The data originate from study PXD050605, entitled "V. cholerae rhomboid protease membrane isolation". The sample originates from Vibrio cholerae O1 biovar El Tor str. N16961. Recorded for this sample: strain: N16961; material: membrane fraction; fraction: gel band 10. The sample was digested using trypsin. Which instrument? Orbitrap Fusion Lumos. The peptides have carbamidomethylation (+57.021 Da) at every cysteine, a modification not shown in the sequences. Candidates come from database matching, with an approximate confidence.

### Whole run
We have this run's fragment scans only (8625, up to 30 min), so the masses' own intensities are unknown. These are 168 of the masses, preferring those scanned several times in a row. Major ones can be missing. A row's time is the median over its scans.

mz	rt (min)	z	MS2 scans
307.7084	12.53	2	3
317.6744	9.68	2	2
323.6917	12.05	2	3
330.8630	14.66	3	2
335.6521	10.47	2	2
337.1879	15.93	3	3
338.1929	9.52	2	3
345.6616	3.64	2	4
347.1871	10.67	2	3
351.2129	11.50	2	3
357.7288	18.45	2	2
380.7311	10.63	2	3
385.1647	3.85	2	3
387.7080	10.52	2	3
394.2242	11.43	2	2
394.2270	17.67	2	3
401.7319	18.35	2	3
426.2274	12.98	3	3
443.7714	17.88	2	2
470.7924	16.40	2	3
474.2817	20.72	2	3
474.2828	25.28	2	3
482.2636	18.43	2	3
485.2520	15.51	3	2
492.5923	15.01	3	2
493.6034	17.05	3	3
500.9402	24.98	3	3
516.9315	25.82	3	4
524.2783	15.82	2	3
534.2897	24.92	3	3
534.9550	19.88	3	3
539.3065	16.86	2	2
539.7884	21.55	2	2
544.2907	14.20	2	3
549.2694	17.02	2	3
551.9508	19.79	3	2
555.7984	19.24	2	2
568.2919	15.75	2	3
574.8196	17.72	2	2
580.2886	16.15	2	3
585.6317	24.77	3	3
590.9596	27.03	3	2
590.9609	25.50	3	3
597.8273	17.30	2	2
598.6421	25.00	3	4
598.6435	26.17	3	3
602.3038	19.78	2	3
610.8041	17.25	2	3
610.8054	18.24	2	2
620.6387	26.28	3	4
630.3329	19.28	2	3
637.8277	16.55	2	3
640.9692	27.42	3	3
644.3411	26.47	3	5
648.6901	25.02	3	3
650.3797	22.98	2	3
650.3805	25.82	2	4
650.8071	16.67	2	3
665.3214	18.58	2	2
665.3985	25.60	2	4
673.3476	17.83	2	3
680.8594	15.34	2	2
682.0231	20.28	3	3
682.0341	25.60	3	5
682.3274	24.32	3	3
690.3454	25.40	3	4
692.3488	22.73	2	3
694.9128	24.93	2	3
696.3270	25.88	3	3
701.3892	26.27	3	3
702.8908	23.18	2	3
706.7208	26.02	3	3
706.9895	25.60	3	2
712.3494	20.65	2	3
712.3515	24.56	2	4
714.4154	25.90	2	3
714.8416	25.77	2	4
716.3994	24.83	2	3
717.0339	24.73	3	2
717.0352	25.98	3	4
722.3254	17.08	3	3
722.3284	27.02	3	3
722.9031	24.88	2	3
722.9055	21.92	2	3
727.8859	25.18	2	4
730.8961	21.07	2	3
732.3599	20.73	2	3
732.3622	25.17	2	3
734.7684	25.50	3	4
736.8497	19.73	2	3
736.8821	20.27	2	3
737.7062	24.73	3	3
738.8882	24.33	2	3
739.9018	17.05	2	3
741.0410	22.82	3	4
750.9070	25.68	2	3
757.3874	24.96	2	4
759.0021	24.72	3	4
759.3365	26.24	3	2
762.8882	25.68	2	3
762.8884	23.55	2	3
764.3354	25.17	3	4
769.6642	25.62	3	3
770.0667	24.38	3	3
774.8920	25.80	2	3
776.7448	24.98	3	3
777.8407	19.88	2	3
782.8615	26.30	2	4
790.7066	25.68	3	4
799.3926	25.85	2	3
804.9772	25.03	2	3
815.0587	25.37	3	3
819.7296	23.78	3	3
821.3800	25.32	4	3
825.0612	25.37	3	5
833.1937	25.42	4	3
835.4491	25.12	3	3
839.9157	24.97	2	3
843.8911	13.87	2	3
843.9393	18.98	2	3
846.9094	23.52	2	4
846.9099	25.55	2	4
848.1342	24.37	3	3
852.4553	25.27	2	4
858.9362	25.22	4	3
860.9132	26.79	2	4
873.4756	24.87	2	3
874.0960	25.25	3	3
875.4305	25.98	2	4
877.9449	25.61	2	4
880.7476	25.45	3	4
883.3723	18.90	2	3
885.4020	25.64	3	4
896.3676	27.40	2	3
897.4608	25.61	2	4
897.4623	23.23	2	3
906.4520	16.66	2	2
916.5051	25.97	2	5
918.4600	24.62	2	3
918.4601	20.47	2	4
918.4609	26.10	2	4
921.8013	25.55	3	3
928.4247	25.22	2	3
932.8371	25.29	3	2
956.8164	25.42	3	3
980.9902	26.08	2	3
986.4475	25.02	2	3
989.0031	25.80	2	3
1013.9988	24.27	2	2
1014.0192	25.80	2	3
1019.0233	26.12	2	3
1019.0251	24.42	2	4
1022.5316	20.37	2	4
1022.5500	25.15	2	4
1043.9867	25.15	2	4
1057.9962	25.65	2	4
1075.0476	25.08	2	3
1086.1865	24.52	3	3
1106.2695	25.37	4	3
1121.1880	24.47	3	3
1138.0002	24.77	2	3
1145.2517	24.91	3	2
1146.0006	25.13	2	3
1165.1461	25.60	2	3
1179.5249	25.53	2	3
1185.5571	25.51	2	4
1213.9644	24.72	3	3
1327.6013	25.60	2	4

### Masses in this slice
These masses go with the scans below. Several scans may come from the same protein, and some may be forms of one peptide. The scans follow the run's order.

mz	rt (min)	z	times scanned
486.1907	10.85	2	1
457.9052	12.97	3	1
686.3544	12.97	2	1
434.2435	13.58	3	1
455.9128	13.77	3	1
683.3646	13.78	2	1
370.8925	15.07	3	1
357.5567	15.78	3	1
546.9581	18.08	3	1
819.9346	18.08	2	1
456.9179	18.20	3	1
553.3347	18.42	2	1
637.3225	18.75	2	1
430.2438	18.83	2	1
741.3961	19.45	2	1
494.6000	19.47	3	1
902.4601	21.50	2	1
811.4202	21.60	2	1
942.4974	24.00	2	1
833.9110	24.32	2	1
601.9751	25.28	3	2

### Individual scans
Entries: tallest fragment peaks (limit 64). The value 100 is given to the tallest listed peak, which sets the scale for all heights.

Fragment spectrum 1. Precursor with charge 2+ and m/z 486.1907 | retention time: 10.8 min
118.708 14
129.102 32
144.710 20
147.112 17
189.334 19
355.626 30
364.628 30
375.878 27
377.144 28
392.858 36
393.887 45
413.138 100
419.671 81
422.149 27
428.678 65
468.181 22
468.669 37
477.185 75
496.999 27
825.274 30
Fragment matches: no ion series assigned
Peptide: unidentified

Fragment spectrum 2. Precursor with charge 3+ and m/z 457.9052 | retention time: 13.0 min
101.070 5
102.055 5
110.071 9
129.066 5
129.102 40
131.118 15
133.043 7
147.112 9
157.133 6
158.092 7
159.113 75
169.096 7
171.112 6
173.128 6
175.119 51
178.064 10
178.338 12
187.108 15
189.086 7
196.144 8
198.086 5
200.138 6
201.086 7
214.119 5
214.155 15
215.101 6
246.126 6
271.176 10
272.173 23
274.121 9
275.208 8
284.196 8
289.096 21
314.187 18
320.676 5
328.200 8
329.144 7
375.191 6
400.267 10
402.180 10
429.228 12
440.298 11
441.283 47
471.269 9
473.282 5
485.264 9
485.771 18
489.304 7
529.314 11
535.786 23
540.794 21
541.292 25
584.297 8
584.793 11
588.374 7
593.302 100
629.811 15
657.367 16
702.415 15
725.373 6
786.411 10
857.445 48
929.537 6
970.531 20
Fragment matches: imm Q = 101.070; imm E = 102.055; imm C(cam) = 133.043; y1-NH3 = 158.092; y1 = 175.119; a2 = 246.126; y2 = 272.173; b2 = 274.121; y5-NH3++ = 320.676; int(AEQ) = 329.144; y3 = 400.267; b3 = 402.180; y7++ = 429.228; y8++ = 485.771; y4 = 529.314; y9-H2O++ = 540.794; y9-NH3++ = 541.292; y10++ = 629.811; y5 = 657.367; y6 = 786.411; y7 = 857.445; y8 = 970.531
Peptide: ICQIAEQEKPR - near certain

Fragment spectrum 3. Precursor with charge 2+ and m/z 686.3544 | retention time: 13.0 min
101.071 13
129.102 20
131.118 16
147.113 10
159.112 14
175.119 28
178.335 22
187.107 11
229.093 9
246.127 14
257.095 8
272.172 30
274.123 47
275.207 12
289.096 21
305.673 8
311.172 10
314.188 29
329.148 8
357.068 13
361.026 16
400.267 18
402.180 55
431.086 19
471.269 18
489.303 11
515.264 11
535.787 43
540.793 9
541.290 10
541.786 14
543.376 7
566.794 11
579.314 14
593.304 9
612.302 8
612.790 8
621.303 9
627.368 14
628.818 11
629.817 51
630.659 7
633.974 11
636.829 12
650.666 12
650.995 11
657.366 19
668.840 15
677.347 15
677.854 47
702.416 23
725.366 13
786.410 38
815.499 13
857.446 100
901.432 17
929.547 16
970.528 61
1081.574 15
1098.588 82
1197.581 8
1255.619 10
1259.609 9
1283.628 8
The same neutral mass as scan 2, in a different charge state and at about the same time. Recurring here: scan 2's y1, y2, y3, y5, y6, y7, y8 and y10++.
Fragment matches: imm Q = 101.071; y1 = 175.119; a2 = 246.127; y2 = 272.172; b2 = 274.123; int(CQ) = 289.096; int(AEQ) = 329.148; y3 = 400.267; b3 = 402.180; b4 = 515.264; y9-H2O++ = 540.793; y9-NH3++ = 541.290; y10-NH3++ = 621.303; y10++ = 629.817; y5 = 657.366; p-H2O++ = 677.347; y6 = 786.410; y7 = 857.446; y8 = 970.528; y9 = 1098.588; b10 = 1197.581
Peptide: ICQIAEQEKPR - near certain

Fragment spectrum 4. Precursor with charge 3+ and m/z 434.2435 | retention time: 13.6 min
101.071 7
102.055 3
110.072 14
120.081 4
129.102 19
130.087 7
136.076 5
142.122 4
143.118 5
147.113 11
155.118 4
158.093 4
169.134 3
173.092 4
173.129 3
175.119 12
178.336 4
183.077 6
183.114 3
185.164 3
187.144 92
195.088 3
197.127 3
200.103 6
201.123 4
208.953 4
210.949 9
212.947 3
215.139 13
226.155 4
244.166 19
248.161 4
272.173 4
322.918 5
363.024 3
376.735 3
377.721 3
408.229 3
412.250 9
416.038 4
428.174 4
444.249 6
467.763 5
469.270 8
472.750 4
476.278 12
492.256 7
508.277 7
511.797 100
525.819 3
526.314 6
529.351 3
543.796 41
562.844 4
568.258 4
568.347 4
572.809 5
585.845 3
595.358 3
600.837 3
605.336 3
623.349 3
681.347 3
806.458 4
Fragment matches: imm Q = 101.071; y1-NH3 = 158.093; y1 = 175.119; a2 = 187.144; b2-H2O = 197.127; b2 = 215.139; y2 = 272.173; y7-CH4SO++ = 412.250; y7++ = 444.249; y8-CH4SO++ = 476.278; y8++ = 508.277; y9-CH4SO++ = 511.797; y9++ = 543.796
Peptide: TIAQAM(+15.99)QIRPR - near certain

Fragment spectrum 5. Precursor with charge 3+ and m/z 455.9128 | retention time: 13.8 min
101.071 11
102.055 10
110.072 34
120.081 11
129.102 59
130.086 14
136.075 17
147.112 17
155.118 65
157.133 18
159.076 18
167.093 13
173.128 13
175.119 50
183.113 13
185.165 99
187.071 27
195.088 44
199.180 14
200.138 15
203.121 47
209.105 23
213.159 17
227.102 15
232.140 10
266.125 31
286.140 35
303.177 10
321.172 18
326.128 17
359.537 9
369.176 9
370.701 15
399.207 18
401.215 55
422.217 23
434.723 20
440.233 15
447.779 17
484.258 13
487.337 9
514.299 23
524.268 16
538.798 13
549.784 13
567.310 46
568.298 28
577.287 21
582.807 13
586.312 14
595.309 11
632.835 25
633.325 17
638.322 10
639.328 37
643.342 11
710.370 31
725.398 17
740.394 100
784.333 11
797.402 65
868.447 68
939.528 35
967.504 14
Fragment matches: imm Q = 101.071; imm E = 102.055; imm H = 110.072; y1 = 175.119; a2 = 185.165; b2 = 213.159; int(GEV) = 286.140; y2 = 303.177; y7++ = 399.207; y8++ = 434.723; y3 = 440.233; y9++ = 484.258; y4 = 568.298; y11++ = 577.287; y5 = 639.328; y6 = 710.370; y7 = 797.402; y8 = 868.447; y9 = 967.504
Peptide: VIGEVASAAQHQR - near certain
Probable co-eluting peptide: VMGHAKPELPER, charge 3, m/z 455.24; its peaks: y3 = 401.215; y4 = 514.299; y5 = 643.342; y6 = 740.394; y8 = 939.528

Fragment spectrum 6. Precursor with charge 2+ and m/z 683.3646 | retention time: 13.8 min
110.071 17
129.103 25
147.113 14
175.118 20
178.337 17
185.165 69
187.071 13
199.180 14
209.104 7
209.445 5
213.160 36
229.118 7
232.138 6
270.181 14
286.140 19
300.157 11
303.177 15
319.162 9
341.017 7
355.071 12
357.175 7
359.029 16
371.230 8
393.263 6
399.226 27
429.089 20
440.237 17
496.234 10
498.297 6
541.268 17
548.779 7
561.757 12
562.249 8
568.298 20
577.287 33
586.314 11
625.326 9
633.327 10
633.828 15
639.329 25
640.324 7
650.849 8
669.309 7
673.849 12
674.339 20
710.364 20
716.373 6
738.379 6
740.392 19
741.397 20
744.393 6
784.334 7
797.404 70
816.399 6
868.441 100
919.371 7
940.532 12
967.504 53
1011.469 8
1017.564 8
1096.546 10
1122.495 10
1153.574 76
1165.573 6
The same neutral mass as scan 5, at another charge and at about the same time. Shared peaks include scan 5's y3, y4, y5, y6, y7, y8, y9 and y11++.
Fragment matches: imm H = 110.071; y1 = 175.118; a2 = 185.165; int(GE) = 187.071; b2 = 213.160; int(EV) = 229.118; b3 = 270.181; int(GEV) = 286.140; int(IGE) = 300.157; y2 = 303.177; int(GEVA) = 357.175; a4 = 371.230; b4 = 399.226; y3 = 440.237; b5 = 498.297; y10++ = 548.779; y4 = 568.298; y11++ = 577.287; y12-NH3++ = 625.326; y12++ = 633.828; y5 = 639.329; y6 = 710.364; y7 = 797.404; y8 = 868.441; y9 = 967.504; y10 = 1096.546; y11 = 1153.574
Peptide: VIGEVASAAQHQR - near certain

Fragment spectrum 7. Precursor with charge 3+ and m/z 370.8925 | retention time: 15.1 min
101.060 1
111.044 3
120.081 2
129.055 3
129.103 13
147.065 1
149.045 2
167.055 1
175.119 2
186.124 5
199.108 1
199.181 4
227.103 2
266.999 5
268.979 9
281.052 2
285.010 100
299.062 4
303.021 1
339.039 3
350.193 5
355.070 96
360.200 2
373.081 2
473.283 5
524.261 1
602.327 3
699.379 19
Fragment matches: y1 = 175.119; a2 = 199.181; y6++ = 350.193; y3 = 360.200; y4 = 473.283; y5 = 602.327; y6 = 699.379
Peptide: LLGKPELGQR - very likely

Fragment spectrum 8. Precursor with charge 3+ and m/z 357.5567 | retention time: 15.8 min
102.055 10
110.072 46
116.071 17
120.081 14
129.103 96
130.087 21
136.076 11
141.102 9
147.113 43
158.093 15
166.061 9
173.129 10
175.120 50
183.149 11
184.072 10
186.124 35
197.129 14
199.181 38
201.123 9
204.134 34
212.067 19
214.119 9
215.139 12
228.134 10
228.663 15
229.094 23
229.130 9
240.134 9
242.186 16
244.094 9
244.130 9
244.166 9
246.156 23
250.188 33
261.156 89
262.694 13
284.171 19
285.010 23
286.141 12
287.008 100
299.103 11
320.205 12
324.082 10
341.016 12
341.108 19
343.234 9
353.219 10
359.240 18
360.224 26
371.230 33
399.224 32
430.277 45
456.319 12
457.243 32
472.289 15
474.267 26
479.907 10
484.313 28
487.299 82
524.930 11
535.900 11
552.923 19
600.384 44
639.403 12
Fragment matches: imm E = 102.055; y1-H2O = 129.103; y1-NH3 = 130.087; y1 = 147.113; y2-H2O = 186.124; y2 = 204.134; int(VGG) = 214.119; b2 = 242.186; y3-NH3 = 244.130; y3 = 261.156; a3 = 343.234; b3-H2O = 353.219; y4 = 360.224; b3 = 371.230; a4 = 456.319; y5-NH3 = 457.243; y5 = 474.267; b4 = 484.313
Peptide: LKEIINVGGK - near certain

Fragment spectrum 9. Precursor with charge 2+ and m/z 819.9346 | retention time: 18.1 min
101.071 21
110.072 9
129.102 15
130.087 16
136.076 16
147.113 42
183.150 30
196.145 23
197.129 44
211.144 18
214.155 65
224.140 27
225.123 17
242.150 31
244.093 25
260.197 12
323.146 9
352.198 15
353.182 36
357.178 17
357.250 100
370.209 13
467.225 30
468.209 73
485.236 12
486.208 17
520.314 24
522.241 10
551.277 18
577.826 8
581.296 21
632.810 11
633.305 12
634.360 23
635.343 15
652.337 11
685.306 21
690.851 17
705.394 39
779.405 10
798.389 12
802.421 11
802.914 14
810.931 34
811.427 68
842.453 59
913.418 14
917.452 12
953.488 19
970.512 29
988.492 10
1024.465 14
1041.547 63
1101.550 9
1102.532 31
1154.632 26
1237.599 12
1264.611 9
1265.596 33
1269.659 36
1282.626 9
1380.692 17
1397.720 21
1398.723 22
Fragment matches: a1 = 101.071; imm H = 110.072; y1-H2O = 129.102; y1-NH3 = 130.087; imm Y = 136.076; y1 = 147.113; int(PI-CO) = 183.150; int(PI) = 211.144; a2 = 214.155; b2-H2O = 224.140; b2-NH3 = 225.123; b2 = 242.150; int(QD) = 244.093; y2 = 260.197; int(HAN) = 323.146; b3-H2O = 352.198; b3-NH3 = 353.182; int(LQD) = 357.178; y3 = 357.250; b3 = 370.209; b4-H2O = 467.225; b4-NH3 = 468.209; b4 = 485.236; int(HANY) = 486.208; y4 = 520.314; b10-H2O++ = 551.277; y10++ = 577.826; b5-NH3 = 581.296; b11-H2O++ = 632.810; b11-NH3++ = 633.305; y5 = 634.360; b6-NH3 = 652.337; y12-NH3++ = 690.851; y6 = 705.394; b7-H2O = 779.405; p-H2O++ = 810.931; p-NH3++ = 811.427; y7 = 842.453; b8-NH3 = 917.452; y8-NH3 = 953.488; y8 = 970.512; b9-NH3 = 988.492; y9 = 1041.547; b10-H2O = 1101.550; b10-NH3 = 1102.532; y10 = 1154.632; b11-H2O = 1264.611; b11-NH3 = 1265.596; y11 = 1269.659; b11 = 1282.626; y12-NH3 = 1380.692; y12 = 1397.720; y12 isotope = 1398.723
Peptide: QLQDLAQHANYPIK - near certain

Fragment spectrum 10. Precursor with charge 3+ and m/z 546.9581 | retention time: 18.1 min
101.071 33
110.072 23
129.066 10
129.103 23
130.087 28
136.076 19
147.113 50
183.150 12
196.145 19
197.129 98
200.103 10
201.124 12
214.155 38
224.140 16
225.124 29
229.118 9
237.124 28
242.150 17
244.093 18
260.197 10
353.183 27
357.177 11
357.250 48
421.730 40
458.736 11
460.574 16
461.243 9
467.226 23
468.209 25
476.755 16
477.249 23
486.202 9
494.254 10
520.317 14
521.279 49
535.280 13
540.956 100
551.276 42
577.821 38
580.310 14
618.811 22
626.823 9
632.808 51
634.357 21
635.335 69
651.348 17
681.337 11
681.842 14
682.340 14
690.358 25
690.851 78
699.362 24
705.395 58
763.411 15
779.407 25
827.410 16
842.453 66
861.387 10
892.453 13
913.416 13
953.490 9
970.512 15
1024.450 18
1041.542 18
The same neutral mass as scan 9, at another charge and at about the same time. The peaks in common include that scan's y3, y4, y5, y6, y7, y8, y9 and y10++.
Fragment matches: a1 = 101.071; imm H = 110.072; y1-H2O = 129.103; y1-NH3 = 130.087; imm Y = 136.076; y1 = 147.113; int(AQ) = 200.103; int(DL-CO) = 201.124; a2 = 214.155; b2-H2O = 224.140; b2-NH3 = 225.124; int(DL) = 229.118; b2 = 242.150; int(QD) = 244.093; y2 = 260.197; b3-NH3 = 353.183; int(LQD) = 357.177; y3 = 357.250; y7++ = 421.730; b8-H2O++ = 458.736; b4-H2O = 467.226; b4-NH3 = 468.209; y8-NH3++ = 477.249; b9-H2O++ = 494.254; y4 = 520.317; y9++ = 521.279; p-H2O+++ = 540.956; b10-H2O++ = 551.276; y10++ = 577.821; b5-H2O = 580.310; y11-NH3++ = 626.823; b11-H2O++ = 632.808; y5 = 634.357; y11++ = 635.335; b6-H2O = 651.348; b12-H2O++ = 681.337; b12-H2O++ isotope = 681.842; b12-H2O++ 2nd isotope = 682.340; y12-H2O++ = 690.358; y12-NH3++ = 690.851; y12++ = 699.362; y6 = 705.395; b7-H2O = 779.407; y7 = 842.453; y8-NH3 = 953.490; y8 = 970.512; y9 = 1041.542
Peptide: QLQDLAQHANYPIK - near certain

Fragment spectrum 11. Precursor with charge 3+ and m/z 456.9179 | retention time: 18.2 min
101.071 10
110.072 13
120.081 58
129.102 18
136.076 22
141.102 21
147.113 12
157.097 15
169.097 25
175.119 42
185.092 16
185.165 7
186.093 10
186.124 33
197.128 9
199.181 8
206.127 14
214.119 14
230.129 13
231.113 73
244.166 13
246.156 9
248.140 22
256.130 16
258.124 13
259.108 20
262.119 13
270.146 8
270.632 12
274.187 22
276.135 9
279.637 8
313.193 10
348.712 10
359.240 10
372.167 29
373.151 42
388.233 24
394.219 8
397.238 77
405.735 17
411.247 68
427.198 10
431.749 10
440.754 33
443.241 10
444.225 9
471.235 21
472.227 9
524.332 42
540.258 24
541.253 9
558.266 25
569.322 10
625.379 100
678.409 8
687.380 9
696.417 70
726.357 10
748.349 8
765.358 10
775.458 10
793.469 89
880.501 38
Fragment matches: a1 = 101.071; imm H = 110.072; imm F = 120.081; int(PA-CO) = 141.102; int(SP-CO) = 157.097; int(PA) = 169.097; y1 = 175.119; int(SP) = 185.092; int(NV-CO) = 186.124; y3++ = 206.127; int(NV) = 214.119; a2 = 248.140; int(SPA) = 256.130; b2-H2O = 258.124; b2-NH3 = 259.108; int(FN) = 262.119; int(PAT) = 270.146; y2 = 274.187; b2 = 276.135; y5++ = 313.193; y6++ = 348.712; b3-H2O = 372.167; b3-NH3 = 373.151; y7-H2O++ = 388.233; y3-NH3 = 394.219; y7++ = 397.238; y3 = 411.247; y8-H2O++ = 431.749; y8++ = 440.754; b4-H2O = 471.235; y4 = 524.332; b5-H2O = 558.266; y5 = 625.379; y6-H2O = 678.409; y6 = 696.417; b7-H2O = 726.357; y7-H2O = 775.458; y7 = 793.469; y8 = 880.501
Peptide: QFNVSPATIHVR - near certain

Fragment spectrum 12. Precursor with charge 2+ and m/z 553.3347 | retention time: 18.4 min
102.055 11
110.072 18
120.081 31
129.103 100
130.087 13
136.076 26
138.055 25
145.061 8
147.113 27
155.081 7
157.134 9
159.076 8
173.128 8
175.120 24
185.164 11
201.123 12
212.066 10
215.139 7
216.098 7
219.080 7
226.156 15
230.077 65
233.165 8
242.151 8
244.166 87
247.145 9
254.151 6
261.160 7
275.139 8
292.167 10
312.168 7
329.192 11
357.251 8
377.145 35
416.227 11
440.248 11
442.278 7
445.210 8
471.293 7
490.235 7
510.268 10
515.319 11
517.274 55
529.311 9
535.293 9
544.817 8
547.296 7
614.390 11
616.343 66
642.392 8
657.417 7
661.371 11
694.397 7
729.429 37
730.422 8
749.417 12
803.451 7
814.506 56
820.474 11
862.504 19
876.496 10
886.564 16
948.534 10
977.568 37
Fragment matches: y1-H2O = 129.103; y1-NH3 = 130.087; imm Y = 136.076; y1 = 147.113; y2-H2O = 226.156; y2 = 244.166; b2-NH3 = 275.139; b2 = 292.167; y3 = 357.251; y5 = 515.319; p-NH3++ = 544.817; y6 = 614.390; b7 = 749.417; y8 = 814.506; b8 = 862.504; y9 = 977.568
Peptide: KYSIVSALPK - near certain
Probable co-eluting peptide: DNFLVTSPGR, charge 2, m/z 553.29; its peaks: y1 = 175.120; b2 = 230.077; y3 = 329.192; b3 = 377.145; y4 = 416.227; y5 = 517.274; y6 = 616.343; y7 = 729.429; y8 = 876.496

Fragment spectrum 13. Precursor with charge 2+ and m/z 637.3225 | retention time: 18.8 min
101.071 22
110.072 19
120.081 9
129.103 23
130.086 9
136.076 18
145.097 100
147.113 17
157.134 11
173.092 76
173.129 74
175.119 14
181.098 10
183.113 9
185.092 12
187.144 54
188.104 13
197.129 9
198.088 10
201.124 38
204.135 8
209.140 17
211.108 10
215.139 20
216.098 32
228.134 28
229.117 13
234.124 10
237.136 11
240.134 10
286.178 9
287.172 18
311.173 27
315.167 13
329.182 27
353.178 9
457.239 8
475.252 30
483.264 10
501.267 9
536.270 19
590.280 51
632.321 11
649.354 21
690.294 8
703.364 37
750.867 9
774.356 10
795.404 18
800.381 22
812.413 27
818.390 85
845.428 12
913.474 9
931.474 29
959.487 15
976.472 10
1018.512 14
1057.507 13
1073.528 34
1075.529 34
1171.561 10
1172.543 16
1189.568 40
Fragment matches: imm Q = 101.071; imm F = 120.081; y1-H2O = 129.103; y1-NH3 = 130.086; imm Y = 136.076; y1 = 147.113; a2 = 173.129; b2-H2O = 183.113; b2 = 201.124; a3 = 287.172; int(LSQ-H2O) = 311.173; b3 = 315.167; int(LSQ) = 329.182; y5 = 536.270; y6-NH3 = 632.321; y6 = 649.354; y7 = 812.413; y8 = 959.487; y9 = 1073.528
Peptide: TVNFYLSQSSK - near certain

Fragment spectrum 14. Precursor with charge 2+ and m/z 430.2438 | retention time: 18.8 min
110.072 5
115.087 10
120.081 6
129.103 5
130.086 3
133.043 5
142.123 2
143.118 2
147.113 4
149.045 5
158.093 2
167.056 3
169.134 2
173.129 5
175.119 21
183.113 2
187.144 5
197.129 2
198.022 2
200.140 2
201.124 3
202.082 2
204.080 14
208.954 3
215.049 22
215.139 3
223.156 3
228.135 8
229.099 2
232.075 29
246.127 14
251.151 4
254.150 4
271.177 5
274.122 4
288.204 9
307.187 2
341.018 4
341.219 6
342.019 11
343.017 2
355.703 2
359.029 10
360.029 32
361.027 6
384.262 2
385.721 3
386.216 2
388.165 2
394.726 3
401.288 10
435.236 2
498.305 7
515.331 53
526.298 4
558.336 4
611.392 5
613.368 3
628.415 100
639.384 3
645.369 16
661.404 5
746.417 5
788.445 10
Fragment matches: no ion series assigned
Peptide: no confident match

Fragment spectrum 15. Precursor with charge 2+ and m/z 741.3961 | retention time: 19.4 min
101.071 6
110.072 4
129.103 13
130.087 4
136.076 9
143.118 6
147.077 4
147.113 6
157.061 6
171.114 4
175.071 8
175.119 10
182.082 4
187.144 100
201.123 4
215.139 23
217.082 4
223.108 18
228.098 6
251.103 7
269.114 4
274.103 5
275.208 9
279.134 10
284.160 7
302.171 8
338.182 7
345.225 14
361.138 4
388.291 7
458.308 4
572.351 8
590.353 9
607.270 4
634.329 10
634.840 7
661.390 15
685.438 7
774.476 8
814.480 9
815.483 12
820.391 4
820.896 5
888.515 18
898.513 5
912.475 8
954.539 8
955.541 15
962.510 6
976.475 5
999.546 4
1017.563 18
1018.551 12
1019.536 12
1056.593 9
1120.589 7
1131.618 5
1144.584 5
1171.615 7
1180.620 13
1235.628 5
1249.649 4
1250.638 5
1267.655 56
Fragment matches: y1-H2O = 129.103; y1-NH3 = 130.087; imm Y = 136.076; y1 = 147.113; a2 = 187.144; int(IS) = 201.123; b2 = 215.139; int(SY-CO) = 223.108; int(SY) = 251.103; int(ASD) = 274.103; y2 = 275.208; b3-H2O = 284.160; b3 = 302.171; y3 = 388.291; y5 = 590.353; y11++ = 634.329; y6 = 661.390; y7 = 774.476; y8 = 888.515; y9-H2O = 999.546; y9 = 1017.563; y10 = 1180.620; y11-H2O = 1249.649; y11-NH3 = 1250.638; y11 = 1267.655
Peptide: TISYENLASDIKK - near certain
Probable co-eluting peptide: SSADTGM(+15.99)ELNIGIR, charge 2, m/z 740.36; its peaks: b2 = 175.071; y1 = 175.119; y3 = 345.225; b4 = 361.138; y4 = 458.308; y5 = 572.351; y6 = 685.438; y7 = 814.480

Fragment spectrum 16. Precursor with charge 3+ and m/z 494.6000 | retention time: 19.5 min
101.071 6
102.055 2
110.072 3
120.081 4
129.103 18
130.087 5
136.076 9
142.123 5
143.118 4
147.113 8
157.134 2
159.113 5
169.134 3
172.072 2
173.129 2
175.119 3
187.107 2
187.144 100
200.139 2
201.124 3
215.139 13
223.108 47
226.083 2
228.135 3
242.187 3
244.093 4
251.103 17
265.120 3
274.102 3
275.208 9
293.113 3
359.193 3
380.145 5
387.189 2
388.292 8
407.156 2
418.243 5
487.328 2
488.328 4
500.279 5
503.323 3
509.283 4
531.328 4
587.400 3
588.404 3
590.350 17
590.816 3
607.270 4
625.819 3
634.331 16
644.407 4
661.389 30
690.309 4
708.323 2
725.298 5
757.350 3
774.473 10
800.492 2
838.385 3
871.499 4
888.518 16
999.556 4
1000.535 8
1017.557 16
Same neutral mass as scan 15, in a different charge state and at about the same time. The peaks in common include that scan's y2, y3, y5, y6, y7, y8, y9 and y11++.
Fragment matches: imm E = 102.055; y1-H2O = 129.103; y1-NH3 = 130.087; imm Y = 136.076; y1 = 147.113; int(IS-CO) = 173.129; a2 = 187.144; int(NL-CO) = 200.139; int(IS) = 201.124; b2 = 215.139; int(SY-CO) = 223.108; int(EN-H2O) = 226.083; int(NL) = 228.135; int(IK) = 242.187; int(EN) = 244.093; int(SY) = 251.103; int(YE-CO) = 265.120; int(ASD) = 274.102; y2 = 275.208; int(YE) = 293.113; int(SYE) = 380.145; int(LASD) = 387.189; y3 = 388.292; int(YEN) = 407.156; y9-H2O++ = 500.279; y4 = 503.323; y9++ = 509.283; y5 = 590.350; y10++ = 590.816; y11-NH3++ = 625.819; y11++ = 634.331; y6 = 661.389; b6-H2O = 690.309; b6 = 708.323; y7 = 774.473; y8 = 888.518; y9-H2O = 999.556; y9-NH3 = 1000.535; y9 = 1017.557
Peptide: TISYENLASDIKK - near certain

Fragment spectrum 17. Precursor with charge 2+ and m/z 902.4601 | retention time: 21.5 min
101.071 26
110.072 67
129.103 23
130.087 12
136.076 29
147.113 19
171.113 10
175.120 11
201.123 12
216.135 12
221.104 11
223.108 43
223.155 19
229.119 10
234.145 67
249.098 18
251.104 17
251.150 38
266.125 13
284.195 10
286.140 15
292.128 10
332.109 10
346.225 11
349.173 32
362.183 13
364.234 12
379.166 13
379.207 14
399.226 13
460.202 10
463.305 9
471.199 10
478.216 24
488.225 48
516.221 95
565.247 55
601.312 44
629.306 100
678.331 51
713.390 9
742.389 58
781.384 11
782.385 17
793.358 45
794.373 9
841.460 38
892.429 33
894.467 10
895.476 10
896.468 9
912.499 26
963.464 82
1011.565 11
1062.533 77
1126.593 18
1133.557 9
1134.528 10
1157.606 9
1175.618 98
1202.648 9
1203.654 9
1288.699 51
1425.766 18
Fragment matches: imm Q = 101.071; imm H = 110.072; y1-H2O = 129.103; y1-NH3 = 130.087; imm Y = 136.076; y1 = 147.113; int(VA) = 171.113; int(LS) = 201.123; y2-H2O = 216.135; a2 = 223.108; int(HL-CO) = 223.155; int(DL) = 229.119; y2 = 234.145; b2 = 251.104; int(HL) = 251.150; int(QH) = 266.125; int(LVA) = 284.195; int(AVD) = 286.140; int(YQ) = 292.128; int(SED) = 332.109; y3 = 349.173; int(HLL) = 364.234; b3 = 379.166; int(QHL) = 379.207; int(AVDL) = 399.226; y4-H2O = 460.202; int(HLLV) = 463.305; y4 = 478.216; a4 = 488.225; b4 = 516.221; y5 = 565.247; a5 = 601.312; b5 = 629.306; y6 = 678.331; y13++ = 713.390; b6 = 742.389; y7 = 793.358; b7 = 841.460; y8 = 892.429; b8-NH3 = 895.476; b8 = 912.499; y9 = 963.464; b9 = 1011.565; y10 = 1062.533; b10 = 1126.593; y11-H2O = 1157.606; y11 = 1175.618; y12 = 1288.699; y13 = 1425.766
Peptide: SYQHLLVAVDLSEDSK - near certain

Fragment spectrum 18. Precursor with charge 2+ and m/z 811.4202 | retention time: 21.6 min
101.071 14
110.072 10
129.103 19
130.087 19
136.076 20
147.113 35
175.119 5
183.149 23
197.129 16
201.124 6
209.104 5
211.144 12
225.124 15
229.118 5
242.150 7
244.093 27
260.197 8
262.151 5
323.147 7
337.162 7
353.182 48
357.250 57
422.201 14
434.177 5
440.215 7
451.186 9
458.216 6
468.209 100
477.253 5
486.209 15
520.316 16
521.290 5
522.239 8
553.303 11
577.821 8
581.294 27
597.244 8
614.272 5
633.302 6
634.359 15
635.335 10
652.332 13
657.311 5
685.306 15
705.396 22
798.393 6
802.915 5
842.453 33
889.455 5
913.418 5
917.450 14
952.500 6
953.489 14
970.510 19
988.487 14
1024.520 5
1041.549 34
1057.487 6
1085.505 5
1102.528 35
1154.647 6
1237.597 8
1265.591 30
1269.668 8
Compared with scan 10, the neutral mass is about 17.03 Da lighter. Recurring here: that scan's y4, y5, y6, y7, y8, y9, y10++ and y11++. Moved by the same mass: scan 10's b2 to 225.124.
Fragment matches: imm Q = 101.071; imm H = 110.072; y1-H2O = 129.103; y1-NH3 = 130.087; imm Y = 136.076; y1 = 147.113; int(PI-CO) = 183.149; a2 = 197.129; int(DL-CO) = 201.124; int(HA) = 209.104; int(PI) = 211.144; b2 = 225.124; int(DL) = 229.118; int(LQ) = 242.150; int(QD) = 244.093; y2 = 260.197; int(HAN) = 323.147; int(AQH) = 337.162; b3 = 353.182; y3 = 357.250; a4 = 440.215; b4-NH3 = 451.186; b4 = 468.209; int(HANY) = 486.209; y4 = 520.316; a5 = 553.303; y10++ = 577.821; b5 = 581.294; b11++ = 633.302; y5 = 634.359; y11++ = 635.335; b6 = 652.332; y6 = 705.396; p-NH3++ = 802.915; y7 = 842.453; a8 = 889.455; b8 = 917.450; y8-NH3 = 953.489; y8 = 970.510; b9 = 988.487; y9-NH3 = 1024.520; y9 = 1041.549; b10-NH3 = 1085.505; b10 = 1102.528; a11 = 1237.597; b11 = 1265.591; y11 = 1269.668
Peptide: (-17.03)-QLQDLAQHANYPIK - near certain

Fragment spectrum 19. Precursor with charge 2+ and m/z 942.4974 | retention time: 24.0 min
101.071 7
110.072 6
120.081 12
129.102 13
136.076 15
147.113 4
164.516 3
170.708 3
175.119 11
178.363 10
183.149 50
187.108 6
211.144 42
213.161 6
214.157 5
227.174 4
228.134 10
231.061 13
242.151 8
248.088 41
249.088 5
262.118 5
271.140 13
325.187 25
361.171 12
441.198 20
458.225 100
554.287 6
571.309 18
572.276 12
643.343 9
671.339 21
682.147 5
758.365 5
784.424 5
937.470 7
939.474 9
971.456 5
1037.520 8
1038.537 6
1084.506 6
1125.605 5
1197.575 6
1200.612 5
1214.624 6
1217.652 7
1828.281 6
Fragment matches: a1 = 101.071; int(IP-CO) = 183.149; int(IP) = 211.144; int(LV) = 213.161; a2 = 214.157; int(LI) = 227.174; int(IN) = 228.134; y2-NH3 = 231.061; b2 = 242.151; y2 = 248.088; int(PLN) = 325.187; y3 = 361.171; y4-NH3 = 441.198; y4 = 458.225; y5-NH3 = 554.287; y5 = 571.309; int(PVDM(+15.99)L) = 572.276; b6 = 643.343; b9-NH3 = 937.470; b10-NH3 = 1084.506; b11-NH3 = 1197.575; b11 = 1214.624
Peptide: QLINSSPVDM(+15.99)LVIPLND - very likely

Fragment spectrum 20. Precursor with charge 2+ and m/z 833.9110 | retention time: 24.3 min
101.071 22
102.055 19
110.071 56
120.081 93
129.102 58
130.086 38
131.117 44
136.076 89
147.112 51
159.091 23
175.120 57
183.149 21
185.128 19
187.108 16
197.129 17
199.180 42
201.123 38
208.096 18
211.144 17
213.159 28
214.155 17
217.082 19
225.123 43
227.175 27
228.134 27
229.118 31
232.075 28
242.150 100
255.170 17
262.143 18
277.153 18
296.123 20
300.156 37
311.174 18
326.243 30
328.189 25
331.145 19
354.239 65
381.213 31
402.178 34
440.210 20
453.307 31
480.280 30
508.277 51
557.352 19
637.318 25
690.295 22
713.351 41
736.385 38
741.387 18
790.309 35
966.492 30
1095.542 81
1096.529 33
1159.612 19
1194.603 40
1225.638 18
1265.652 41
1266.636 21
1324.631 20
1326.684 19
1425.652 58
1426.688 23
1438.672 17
Fragment matches: imm Q = 101.071; imm E = 102.055; imm F = 120.081; y1-H2O = 129.102; y1-NH3 = 130.086; y1 = 147.112; a2 = 214.155; b2-NH3 = 225.123; b2 = 242.150; y2 = 262.143; int(AVE) = 300.156; int(VVE) = 328.189; int(CAV) = 331.145; b3 = 402.178; y4 = 508.277; y5 = 637.318; y12++ = 713.351; y6 = 736.385; y8 = 966.492; y9 = 1095.542; y10 = 1194.603; y11 = 1265.652; y12 = 1425.652
Peptide: LQCAVEMVVEFVDK - near certain

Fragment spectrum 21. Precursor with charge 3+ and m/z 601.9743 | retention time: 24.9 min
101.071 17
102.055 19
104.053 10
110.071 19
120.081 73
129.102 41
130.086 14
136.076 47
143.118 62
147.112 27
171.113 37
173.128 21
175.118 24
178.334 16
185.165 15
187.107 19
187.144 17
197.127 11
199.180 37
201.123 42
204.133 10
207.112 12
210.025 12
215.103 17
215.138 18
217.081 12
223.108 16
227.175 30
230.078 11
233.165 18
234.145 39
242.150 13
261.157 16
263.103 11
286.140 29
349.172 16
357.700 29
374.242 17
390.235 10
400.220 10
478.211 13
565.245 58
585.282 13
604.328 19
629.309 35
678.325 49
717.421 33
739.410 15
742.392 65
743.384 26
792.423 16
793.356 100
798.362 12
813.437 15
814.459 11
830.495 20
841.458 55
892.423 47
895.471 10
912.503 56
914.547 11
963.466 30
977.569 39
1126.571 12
Same neutral mass as scan 17, in a different charge state, but 3 min later. Recurring here: scan 17's y2, y3, y4, y5, y6, y7, y8 and y9.
Fragment matches: imm Q = 101.071; imm E = 102.055; imm H = 110.071; y1-H2O = 129.102; y1-NH3 = 130.086; imm Y = 136.076; int(VA-CO) = 143.118; y1 = 147.112; int(VA) = 171.113; int(LS-CO) = 173.128; int(VD-CO) = 187.107; int(LL-CO) = 199.180; int(LS) = 201.123; int(VD) = 215.103; int(SE) = 217.081; a2 = 223.108; int(LL) = 227.175; y2 = 234.145; int(AVD) = 286.140; y3 = 349.172; y4 = 478.211; y5 = 565.245; b5 = 629.309; y6 = 678.325; b6 = 742.392; y7 = 793.356; b7 = 841.458; y8 = 892.423; b8-NH3 = 895.471; b8 = 912.503; y9 = 963.466; b10 = 1126.571
Peptide: SYQHLLVAVDLSEDSK - near certain

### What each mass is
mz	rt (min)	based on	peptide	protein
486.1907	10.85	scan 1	unassigned	-
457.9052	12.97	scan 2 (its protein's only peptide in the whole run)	ICQIAEQEKPR	radA (rests on one peptide)
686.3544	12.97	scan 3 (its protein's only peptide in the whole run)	ICQIAEQEKPR	radA (rests on one peptide)
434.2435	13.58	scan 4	TIAQAM(+15.99)QIRPR	UDP-glucose 4-epimerase (Q9KV94)
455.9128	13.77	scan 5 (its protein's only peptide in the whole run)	VIGEVASAAQHQR	Methyl-accepting chemotaxis protein (Q9KLT3) (rests on one peptide)
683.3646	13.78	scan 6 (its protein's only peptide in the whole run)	VIGEVASAAQHQR	Methyl-accepting chemotaxis protein (Q9KLT3) (rests on one peptide)
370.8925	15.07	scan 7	LLGKPELGQR	UDP-glucose 4-epimerase (Q9KV94)
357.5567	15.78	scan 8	LKEIINVGGK	RfbL protein (H9L4Q1)
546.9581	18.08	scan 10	QLQDLAQHANYPIK	Universal stress protein (Q9KVR3)
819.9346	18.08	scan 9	QLQDLAQHANYPIK	Universal stress protein (Q9KVR3)
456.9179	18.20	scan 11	QFNVSPATIHVR	Transcriptional regulator AsnC (Q9KVR8)
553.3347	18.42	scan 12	KYSIVSALPK	RfbL protein (H9L4Q1)
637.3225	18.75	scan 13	TVNFYLSQSSK	UDP-glucose 4-epimerase (Q9KV94)
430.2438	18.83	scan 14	unassigned	-
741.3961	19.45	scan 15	TISYENLASDIKK	RfbL protein (H9L4Q1)
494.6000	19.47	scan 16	TISYENLASDIKK	RfbL protein (H9L4Q1)
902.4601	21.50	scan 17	SYQHLLVAVDLSEDSK	Universal stress protein (Q9KVR3)
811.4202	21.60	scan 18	(-17.03)-QLQDLAQHANYPIK	Universal stress protein (Q9KVR3)
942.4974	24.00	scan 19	QLINSSPVDM(+15.99)LVIPLND	Universal stress protein (Q9KVR3)
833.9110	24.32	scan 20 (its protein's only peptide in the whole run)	LQCAVEMVVEFVDK	atpB (rests on one peptide)
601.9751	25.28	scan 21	SYQHLLVAVDLSEDSK	Universal stress protein (Q9KVR3)

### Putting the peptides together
- Scans 4, 7 and 13: 3 peptides of UDP-glucose 4-epimerase (VC_0262, Q9KV94). These scans cover residues 248-258, 273-282 and 313-323 of its 323 residues.
- Scans 8, 12, 15 and 16: 3 peptides of RfbL protein (VC_0249, H9L4Q1). These scans cover residues 26-38, 370-379 and 448-457 of its 471 residues.
- Scans 9, 10, 17, 18, 19 and 21: 3 peptides of Universal stress protein (VC_0076, Q9KVR3). These scans cover residues 2-17, 69-82 and 125-141 of its 141 residues.